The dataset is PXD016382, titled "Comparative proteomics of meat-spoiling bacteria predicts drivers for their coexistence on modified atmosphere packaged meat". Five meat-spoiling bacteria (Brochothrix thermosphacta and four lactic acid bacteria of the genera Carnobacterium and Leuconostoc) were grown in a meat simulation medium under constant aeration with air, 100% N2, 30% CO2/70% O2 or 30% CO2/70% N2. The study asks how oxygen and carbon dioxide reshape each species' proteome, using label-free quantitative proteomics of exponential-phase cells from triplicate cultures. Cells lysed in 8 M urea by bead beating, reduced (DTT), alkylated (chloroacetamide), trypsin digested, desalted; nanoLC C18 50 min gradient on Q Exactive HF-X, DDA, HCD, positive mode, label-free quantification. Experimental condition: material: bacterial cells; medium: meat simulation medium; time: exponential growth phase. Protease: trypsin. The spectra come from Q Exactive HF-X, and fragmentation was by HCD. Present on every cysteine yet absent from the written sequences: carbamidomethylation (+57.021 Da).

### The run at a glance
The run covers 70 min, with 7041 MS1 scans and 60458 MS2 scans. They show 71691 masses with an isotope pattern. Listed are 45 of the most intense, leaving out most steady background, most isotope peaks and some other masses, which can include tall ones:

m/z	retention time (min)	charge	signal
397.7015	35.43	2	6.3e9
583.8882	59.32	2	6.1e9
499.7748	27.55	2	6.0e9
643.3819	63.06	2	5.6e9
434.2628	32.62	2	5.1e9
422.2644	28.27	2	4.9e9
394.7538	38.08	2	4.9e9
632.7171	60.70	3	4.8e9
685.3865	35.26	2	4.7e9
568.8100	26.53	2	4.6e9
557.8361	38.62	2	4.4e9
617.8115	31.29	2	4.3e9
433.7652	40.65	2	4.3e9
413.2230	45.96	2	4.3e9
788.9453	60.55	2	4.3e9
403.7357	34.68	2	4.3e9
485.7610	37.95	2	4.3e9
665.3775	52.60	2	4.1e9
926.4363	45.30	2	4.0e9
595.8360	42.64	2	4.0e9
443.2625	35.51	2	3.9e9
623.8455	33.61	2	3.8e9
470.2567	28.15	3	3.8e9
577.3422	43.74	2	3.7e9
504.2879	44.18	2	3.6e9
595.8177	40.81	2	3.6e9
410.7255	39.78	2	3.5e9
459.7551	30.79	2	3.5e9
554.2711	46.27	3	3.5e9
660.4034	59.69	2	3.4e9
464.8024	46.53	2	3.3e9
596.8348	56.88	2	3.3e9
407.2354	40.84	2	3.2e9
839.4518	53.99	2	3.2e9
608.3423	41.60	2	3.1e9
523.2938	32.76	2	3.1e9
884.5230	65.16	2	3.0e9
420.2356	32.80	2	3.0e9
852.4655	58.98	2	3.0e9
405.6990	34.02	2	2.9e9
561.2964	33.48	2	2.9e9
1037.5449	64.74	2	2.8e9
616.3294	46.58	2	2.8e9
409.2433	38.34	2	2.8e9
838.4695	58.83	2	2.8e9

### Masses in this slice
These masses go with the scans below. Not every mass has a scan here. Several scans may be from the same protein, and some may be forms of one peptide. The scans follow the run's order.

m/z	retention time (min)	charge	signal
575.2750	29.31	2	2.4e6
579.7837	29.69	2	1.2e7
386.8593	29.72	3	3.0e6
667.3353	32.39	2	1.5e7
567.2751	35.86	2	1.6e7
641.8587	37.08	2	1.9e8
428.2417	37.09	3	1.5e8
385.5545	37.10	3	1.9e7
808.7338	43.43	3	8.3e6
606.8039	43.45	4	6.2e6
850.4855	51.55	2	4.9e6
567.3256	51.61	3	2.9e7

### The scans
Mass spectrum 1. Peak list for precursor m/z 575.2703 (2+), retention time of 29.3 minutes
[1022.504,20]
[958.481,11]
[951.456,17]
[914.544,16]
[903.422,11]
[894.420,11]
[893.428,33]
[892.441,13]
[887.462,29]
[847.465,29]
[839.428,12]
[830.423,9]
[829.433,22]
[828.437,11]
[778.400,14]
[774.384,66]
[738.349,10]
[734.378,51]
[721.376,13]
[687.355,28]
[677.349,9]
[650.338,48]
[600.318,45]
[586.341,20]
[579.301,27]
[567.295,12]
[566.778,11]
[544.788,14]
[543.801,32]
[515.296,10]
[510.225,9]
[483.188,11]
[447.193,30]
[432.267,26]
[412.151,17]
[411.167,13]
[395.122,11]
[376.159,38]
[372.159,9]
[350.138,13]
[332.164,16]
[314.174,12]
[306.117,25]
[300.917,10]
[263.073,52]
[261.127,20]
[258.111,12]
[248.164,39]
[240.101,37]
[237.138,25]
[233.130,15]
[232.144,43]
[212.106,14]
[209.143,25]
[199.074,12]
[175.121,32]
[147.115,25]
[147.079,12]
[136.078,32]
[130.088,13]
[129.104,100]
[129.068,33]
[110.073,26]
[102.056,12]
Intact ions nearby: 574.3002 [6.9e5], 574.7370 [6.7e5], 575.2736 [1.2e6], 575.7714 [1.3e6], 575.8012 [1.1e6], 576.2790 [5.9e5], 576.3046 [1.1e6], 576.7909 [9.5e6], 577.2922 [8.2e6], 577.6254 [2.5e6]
Assignment: M[Oxidation]DLSSPAAADR [0.99]
Source protein: Putative transcriptional regulator, AsnC/Lrp family (BTBSAS_80006, A0A2X0PY00)
Peak identities: 175.12 is y1+, 199.07 is b2-CH4SO+, 263.07 is b2+, 376.16 is b3+, 600.32 is y6+, 687.36 is y7+, 774.38 is y8+, 887.46 is y9+

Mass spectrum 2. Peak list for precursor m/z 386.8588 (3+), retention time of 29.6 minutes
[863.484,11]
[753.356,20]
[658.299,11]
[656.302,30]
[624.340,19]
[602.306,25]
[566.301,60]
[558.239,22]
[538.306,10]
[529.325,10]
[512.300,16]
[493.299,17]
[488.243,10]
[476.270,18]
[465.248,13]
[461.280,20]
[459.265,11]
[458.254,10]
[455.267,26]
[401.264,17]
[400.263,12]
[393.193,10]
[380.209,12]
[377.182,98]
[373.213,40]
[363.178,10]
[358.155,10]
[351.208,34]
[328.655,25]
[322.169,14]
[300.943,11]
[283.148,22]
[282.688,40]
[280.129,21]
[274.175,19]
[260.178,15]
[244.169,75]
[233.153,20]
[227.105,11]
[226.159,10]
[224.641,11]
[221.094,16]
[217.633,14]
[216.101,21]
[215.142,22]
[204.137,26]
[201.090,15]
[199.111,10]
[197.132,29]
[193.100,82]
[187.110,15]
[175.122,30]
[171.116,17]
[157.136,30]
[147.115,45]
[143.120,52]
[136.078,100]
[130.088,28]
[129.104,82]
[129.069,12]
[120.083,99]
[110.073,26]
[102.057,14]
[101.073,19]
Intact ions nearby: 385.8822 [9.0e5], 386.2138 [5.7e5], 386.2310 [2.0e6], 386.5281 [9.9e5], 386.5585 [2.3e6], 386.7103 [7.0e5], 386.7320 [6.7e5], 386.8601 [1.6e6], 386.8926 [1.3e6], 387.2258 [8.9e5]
Assignment: GYHAEIDPEK [0.98]
Source protein: Putative transcriptional regulator, AsnC/Lrp family (BTBSAS_80006, A0A2X0PY00)
Peak identities: 102.06 is imm E, 110.07 is imm H, 129.10 is y1-H2O+, 130.09 is y1-NH3+, 136.08 is imm Y, 147.12 is y1+, 187.11 is y3++, 193.10 is a2+, 221.09 is b2+, 358.16 is b3+, 373.21 is y3+, 488.24 is y4+, 558.24 is b5+

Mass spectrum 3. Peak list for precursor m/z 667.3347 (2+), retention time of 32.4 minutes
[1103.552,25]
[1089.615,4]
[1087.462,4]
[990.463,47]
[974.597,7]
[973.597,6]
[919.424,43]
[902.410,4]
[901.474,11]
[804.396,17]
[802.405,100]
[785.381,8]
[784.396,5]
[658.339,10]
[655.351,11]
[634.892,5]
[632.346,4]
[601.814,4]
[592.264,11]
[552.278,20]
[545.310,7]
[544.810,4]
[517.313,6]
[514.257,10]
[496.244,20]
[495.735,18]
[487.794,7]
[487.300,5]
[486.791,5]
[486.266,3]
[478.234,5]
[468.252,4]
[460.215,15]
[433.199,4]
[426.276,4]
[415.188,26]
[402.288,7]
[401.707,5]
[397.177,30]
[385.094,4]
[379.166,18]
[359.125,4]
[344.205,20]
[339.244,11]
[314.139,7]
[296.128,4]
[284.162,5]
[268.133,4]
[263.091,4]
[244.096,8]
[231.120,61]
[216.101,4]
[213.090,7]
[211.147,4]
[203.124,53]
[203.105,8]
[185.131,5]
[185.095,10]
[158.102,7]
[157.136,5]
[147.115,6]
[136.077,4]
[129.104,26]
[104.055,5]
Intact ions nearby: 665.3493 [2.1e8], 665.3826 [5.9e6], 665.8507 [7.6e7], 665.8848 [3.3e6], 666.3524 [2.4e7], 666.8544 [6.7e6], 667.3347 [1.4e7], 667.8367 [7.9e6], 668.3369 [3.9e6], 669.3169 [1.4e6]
Assignment: ETTTVPLKSNDE [0.90]
Source protein: Putative transcriptional regulator, AsnC/Lrp family (BTBSAS_80006, A0A2X0PY00)
Peak identities: 203.11 is a2+, 213.09 is b2-H2O+, 263.09 is y2+, 314.14 is b3-H2O+, 339.24 is PLK internal, 359.13 is y3-H2O+, 401.71 is y7++, 415.19 is b4-H2O+, 426.28 is PLKS internal, 433.20 is b4+, 514.26 is b5-H2O+, 592.26 is y5+, 655.35 is PLKSND internal, 784.40 is y7-H2O+, 785.38 is y7-NH3+, 802.41 is y7+, 901.47 is y8+

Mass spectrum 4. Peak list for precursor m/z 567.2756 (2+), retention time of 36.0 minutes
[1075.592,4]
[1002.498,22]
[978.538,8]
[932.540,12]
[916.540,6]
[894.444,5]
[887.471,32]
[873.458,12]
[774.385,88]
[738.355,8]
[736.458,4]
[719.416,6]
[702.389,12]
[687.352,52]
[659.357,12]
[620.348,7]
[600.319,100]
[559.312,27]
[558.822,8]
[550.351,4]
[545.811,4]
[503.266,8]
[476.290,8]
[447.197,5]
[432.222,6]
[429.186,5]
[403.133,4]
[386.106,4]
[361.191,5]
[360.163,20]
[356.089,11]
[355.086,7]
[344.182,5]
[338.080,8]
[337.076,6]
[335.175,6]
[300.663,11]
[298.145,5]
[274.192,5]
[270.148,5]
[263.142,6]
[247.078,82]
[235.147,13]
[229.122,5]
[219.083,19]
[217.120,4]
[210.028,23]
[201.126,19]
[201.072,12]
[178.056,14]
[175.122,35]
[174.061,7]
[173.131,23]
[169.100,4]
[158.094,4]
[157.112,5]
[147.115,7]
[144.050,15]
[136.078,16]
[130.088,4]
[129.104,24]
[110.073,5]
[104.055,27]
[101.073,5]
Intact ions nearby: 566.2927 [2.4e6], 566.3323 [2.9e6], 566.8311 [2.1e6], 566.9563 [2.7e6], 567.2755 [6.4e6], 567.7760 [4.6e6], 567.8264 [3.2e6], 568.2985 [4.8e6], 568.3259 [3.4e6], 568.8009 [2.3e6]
Compared with scan 1, this peptide measures about 15.99 Da lighter. The peaks in common include scan 1's y1+, y6+, y7+, y8+ and y9+. Moved by the same mass: that scan's b2+ to 247.08, b3+ to 360.16.
Assignment: MDLSSPAAADR [0.99]
Source protein: Putative transcriptional regulator, AsnC/Lrp family (BTBSAS_80006, A0A2X0PY00)
Peak identities: 104.06 is imm M, 157.11 is y1-H2O+, 158.09 is y1-NH3+, 169.10 is PA internal, 173.13 is LS-CO internal, 175.12 is y1+, 201.13 is LS internal, 219.08 is a2+, 229.12 is DL internal, 247.08 is b2+, 300.66 is y6++, 335.18 is y7-H2O++, 344.18 is y7++, 360.16 is b3+, 361.19 is y3+, 429.19 is b4-H2O+, 432.22 is y4+, 447.20 is b4+, 503.27 is y5+, 600.32 is y6+, 687.35 is y7+, 774.39 is y8+, 887.47 is y9+, 1002.50 is y10+
Likely interfering peptide: RYIPEITSR/2 at m/z 567.83, with 476.29 is y4+, 659.36 is b5+, 702.39 is y6+, 978.54 is y8+

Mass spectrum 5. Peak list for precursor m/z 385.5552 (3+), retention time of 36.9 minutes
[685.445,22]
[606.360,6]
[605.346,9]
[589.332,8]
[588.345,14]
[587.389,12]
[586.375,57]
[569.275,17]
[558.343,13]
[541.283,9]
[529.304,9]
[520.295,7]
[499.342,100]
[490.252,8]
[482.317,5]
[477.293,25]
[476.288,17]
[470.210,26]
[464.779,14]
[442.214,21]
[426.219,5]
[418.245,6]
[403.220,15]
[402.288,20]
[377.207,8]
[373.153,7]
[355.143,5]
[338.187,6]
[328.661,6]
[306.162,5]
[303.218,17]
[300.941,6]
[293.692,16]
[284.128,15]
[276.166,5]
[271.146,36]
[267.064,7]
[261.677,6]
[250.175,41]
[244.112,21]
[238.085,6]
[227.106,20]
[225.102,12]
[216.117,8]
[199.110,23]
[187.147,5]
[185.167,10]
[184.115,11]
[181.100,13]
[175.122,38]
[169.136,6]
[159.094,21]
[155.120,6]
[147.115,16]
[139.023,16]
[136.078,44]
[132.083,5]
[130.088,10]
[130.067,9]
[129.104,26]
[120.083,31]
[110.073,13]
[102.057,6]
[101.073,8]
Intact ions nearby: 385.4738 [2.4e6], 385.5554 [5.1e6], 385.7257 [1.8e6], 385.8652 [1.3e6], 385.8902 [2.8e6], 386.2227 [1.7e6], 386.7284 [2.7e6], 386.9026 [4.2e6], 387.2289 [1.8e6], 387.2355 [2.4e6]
Assignment: PEGWVSPVKR [0.99]
Source protein: Large ribosomal subunit protein uL16 (rplP, A0A1D2KCY3)
Peak identities: 102.06 is imm E, 159.09 is imm W, 175.12 is y1+, 199.11 is a2+, 216.12 is GW-CO internal, 227.11 is b2+, 244.11 is GW internal, 250.18 is y4++, 284.13 is b3+, 293.69 is y5++, 303.22 is y2+, 355.14 is EGW-H2O internal, 373.15 is EGW internal, 402.29 is y3+, 442.21 is a4+, 464.78 is y8++, 470.21 is b4+, 482.32 is y4-NH3+, 499.34 is y4+, 520.30 is y9-H2O++, 529.30 is y9++, 541.28 is a5+, 569.28 is b5+, 586.38 is y5+, 685.45 is y6+

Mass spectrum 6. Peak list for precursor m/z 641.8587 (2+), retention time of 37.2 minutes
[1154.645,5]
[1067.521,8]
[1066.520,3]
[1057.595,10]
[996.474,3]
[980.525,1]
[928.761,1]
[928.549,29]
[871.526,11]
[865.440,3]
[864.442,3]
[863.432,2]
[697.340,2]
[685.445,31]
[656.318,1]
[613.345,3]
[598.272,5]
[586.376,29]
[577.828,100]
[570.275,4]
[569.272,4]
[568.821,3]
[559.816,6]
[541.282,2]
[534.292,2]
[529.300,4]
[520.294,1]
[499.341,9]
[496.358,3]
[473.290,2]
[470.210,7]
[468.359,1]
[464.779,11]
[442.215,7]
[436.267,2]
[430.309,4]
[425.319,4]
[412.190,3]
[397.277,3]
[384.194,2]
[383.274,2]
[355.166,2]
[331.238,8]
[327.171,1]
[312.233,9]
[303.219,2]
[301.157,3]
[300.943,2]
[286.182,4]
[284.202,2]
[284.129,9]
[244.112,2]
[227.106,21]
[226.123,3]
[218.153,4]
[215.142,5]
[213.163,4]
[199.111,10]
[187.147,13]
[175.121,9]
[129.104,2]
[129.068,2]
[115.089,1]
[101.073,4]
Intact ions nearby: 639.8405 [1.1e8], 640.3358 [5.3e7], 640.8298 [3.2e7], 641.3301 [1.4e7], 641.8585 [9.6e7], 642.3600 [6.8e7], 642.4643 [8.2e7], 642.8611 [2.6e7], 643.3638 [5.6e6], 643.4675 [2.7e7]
Against scan 5, the neutral mass is about 128.06 Da heavier. The two peak together, so the shorter may have broken off the longer in the ion source. The peaks in common include that scan's y1+, y2+, y4+, y5+, y6+, y8++ and y9++. Shifted by that mass: scan 5's b2+ to 355.17 (b4+ here), b3+ to 412.19 (b5+ here), b4+ to 598.27 (b6+ here), b5+ to 697.34 (b7+ here).
Assignment: GAPEGWVSPVKR [0.99]
Source protein: Large ribosomal subunit protein uL16 (rplP, A0A1D2KCY3)
Peak identities: 101.07 is a2+, 129.07 is b2+, 175.12 is y1+, 199.11 is PE-CO internal, 226.12 is b3+, 227.11 is PE internal, 244.11 is GW internal, 284.13 is PEG internal, 303.22 is y2+, 327.17 is a4+, 355.17 is b4+, 384.19 is a5+, 412.19 is b5+, 436.27 is y7++, 464.78 is y8++, 470.21 is PEGW internal, 499.34 is y4+, 520.29 is y9-H2O++, 529.30 is y9++, 568.82 is y10-H2O++, 570.28 is a6+, 577.83 is y10++, 586.38 is y5+, 598.27 is b6+, 613.35 is y11++, 656.32 is PEGWVS internal, 685.45 is y6+, 697.34 is b7+, 871.53 is y7+, 928.55 is y8+, 1057.60 is y9+, 1154.65 is y10+

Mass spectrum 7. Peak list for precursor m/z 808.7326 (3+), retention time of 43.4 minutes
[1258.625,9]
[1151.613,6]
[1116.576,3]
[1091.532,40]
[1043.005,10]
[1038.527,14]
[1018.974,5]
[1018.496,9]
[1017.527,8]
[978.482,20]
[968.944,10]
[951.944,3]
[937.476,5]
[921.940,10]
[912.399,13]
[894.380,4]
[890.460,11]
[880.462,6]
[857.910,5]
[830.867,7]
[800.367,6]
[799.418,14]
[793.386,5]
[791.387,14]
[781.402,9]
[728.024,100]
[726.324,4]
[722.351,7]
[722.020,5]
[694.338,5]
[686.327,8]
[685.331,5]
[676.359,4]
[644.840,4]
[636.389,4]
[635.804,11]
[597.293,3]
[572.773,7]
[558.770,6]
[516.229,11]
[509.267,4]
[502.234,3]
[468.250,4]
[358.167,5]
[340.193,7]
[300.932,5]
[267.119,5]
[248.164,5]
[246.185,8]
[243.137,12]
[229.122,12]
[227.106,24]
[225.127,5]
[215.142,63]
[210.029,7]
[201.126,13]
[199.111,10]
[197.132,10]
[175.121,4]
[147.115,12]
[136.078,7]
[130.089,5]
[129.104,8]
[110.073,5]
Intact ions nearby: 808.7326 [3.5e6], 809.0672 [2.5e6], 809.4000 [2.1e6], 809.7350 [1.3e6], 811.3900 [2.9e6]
Assignment: EIPEIQECHHITGEDNYLVK [0.99]
Source protein: Putative transcriptional regulator, AsnC/Lrp family (BTBSAS_80006, A0A2X0PY00)
Peak identities: 110.07 is imm H, 129.10 is y1-H2O+, 130.09 is y1-NH3+, 136.08 is imm Y, 147.12 is y1+, 215.14 is a2+, 225.13 is b2-H2O+, 243.14 is b2+, 246.19 is y2+, 340.19 is b3+, 468.25 is PEIQ internal, 597.29 is PEIQE internal, 644.84 is y11++, 685.33 is b11-NH3++, 728.02 is y18+++, 793.39 is y13++, 857.91 is y14++, 880.46 is y7+, 921.94 is y15++, 937.48 is y8+, 978.48 is y16++, 1038.53 is y9+, 1043.01 is y17++, 1091.53 is y18++, 1151.61 is y10+

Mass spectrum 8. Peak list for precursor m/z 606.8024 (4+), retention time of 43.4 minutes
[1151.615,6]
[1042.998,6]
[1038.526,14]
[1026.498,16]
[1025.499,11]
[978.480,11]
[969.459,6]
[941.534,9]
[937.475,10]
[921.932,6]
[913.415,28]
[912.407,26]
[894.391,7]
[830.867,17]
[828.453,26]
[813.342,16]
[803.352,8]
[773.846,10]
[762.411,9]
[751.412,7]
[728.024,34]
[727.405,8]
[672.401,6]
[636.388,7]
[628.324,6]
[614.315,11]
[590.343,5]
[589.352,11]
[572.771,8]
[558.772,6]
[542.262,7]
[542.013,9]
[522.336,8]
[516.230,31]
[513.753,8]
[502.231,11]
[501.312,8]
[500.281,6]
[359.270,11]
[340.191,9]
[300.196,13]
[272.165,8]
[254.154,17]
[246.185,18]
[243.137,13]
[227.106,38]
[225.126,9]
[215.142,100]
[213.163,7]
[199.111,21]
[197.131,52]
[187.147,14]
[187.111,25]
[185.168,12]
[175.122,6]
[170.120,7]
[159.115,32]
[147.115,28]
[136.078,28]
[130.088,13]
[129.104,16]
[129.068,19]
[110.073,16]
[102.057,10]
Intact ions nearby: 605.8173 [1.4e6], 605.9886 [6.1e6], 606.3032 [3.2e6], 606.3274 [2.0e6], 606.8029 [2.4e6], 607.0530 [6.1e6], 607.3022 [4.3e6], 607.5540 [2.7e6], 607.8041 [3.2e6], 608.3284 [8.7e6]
The same neutral mass as scan 7, at another charge and at about the same time. The peaks in common include that scan's y2+, y8+, y9+, y10+, y15++, y16++, y17++ and y18+++.
Assignment: EIPEIQECHHITGEDNYLVK [0.99]
Source protein: Putative transcriptional regulator, AsnC/Lrp family (BTBSAS_80006, A0A2X0PY00)
Peak identities: 102.06 is a1+, 110.07 is imm H, 129.10 is y1-H2O+, 130.09 is y1-NH3+, 136.08 is imm Y, 147.12 is y1+, 215.14 is a2+, 225.13 is b2-H2O+, 243.14 is b2+, 246.19 is y2+, 254.15 is ITG-H2O internal, 272.17 is ITG internal, 340.19 is b3+, 359.27 is y3+, 522.34 is y4+, 728.02 is y18+++, 751.41 is y6+, 921.93 is y15++, 937.48 is y8+, 978.48 is y16++, 1038.53 is y9+, 1043.00 is y17++, 1151.62 is y10+

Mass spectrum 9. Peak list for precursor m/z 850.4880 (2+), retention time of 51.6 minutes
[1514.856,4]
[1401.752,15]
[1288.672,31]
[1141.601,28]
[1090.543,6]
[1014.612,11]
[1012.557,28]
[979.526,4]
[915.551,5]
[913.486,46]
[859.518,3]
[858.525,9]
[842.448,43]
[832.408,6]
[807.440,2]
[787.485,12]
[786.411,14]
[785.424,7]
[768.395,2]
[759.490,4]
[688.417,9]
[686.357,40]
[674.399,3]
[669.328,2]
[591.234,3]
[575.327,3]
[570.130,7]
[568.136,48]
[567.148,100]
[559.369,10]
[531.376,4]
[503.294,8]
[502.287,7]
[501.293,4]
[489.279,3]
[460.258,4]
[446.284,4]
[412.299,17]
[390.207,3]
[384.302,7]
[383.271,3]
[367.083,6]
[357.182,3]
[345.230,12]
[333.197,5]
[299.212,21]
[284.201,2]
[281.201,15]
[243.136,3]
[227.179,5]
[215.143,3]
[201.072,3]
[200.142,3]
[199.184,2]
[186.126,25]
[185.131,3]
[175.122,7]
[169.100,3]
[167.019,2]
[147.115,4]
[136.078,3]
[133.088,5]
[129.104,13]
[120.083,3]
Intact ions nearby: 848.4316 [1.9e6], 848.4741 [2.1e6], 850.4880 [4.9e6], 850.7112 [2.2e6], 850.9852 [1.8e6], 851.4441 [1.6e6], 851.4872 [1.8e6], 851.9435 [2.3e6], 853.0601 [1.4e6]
Assignment: GKILFEVAGVPEDVAR [0.99]
Source protein: Large ribosomal subunit protein uL16 (rplP, A0A1D2KCY3)
Peak identities: 120.08 is imm F, 169.10 is b2-NH3+, 175.12 is y1+, 186.13 is b2+, 199.18 is IL-CO internal, 227.18 is IL internal, 281.20 is b3-H2O+, 299.21 is b3+, 345.23 is y3+, 357.18 is EVAG internal, 384.30 is a4+, 390.21 is LFE internal, 412.30 is b4+, 460.26 is y4+, 489.28 is LFEV internal, 503.29 is ILFE internal, 531.38 is a5+, 559.37 is b5+, 669.33 is y6-NH3+, 686.36 is y6+, 688.42 is b6+, 759.49 is a7+, 768.40 is y7-NH3+, 785.42 is y7+, 787.49 is b7+, 842.45 is y8+, 858.53 is b8+, 913.49 is y9+, 915.55 is b9+, 1012.56 is y10+, 1014.61 is b10+, 1141.60 is y11+, 1288.67 is y12+, 1401.75 is y13+, 1514.86 is y14+

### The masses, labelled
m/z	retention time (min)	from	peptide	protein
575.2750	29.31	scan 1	M[Oxidation]DLSSPAAADR	Putative transcriptional regulator, AsnC/Lrp family (A0A2X0PY00)
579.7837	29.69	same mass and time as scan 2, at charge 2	GYHAEIDPEK	Putative transcriptional regulator, AsnC/Lrp family (A0A2X0PY00)
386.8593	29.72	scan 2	GYHAEIDPEK	Putative transcriptional regulator, AsnC/Lrp family (A0A2X0PY00)
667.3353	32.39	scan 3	ETTTVPLKSNDE	Putative transcriptional regulator, AsnC/Lrp family (A0A2X0PY00)
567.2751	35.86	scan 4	MDLSSPAAADR	Putative transcriptional regulator, AsnC/Lrp family (A0A2X0PY00)
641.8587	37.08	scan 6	GAPEGWVSPVKR	rplP
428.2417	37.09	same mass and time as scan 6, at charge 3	GAPEGWVSPVKR	rplP
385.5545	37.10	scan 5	PEGWVSPVKR	rplP
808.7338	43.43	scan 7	EIPEIQECHHITGEDNYLVK	Putative transcriptional regulator, AsnC/Lrp family (A0A2X0PY00)
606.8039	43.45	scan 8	EIPEIQECHHITGEDNYLVK	Putative transcriptional regulator, AsnC/Lrp family (A0A2X0PY00)
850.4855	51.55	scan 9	GKILFEVAGVPEDVAR	rplP
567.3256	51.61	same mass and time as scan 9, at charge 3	GKILFEVAGVPEDVAR	rplP

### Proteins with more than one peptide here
- Scans 1, 2, 3, 4, 7 and 8: 4 peptides of Putative transcriptional regulator, AsnC/Lrp family (BTBSAS_80006, A0A2X0PY00). These scans cover residues 29-39, 51-60, 88-107 and 144-155 of its 155 residues.
- Scans 5, 6 and 9: 3 peptides of Large ribosomal subunit protein uL16 (rplP, A0A1D2KCY3). These scans cover residues 88-115 of its 144 residues.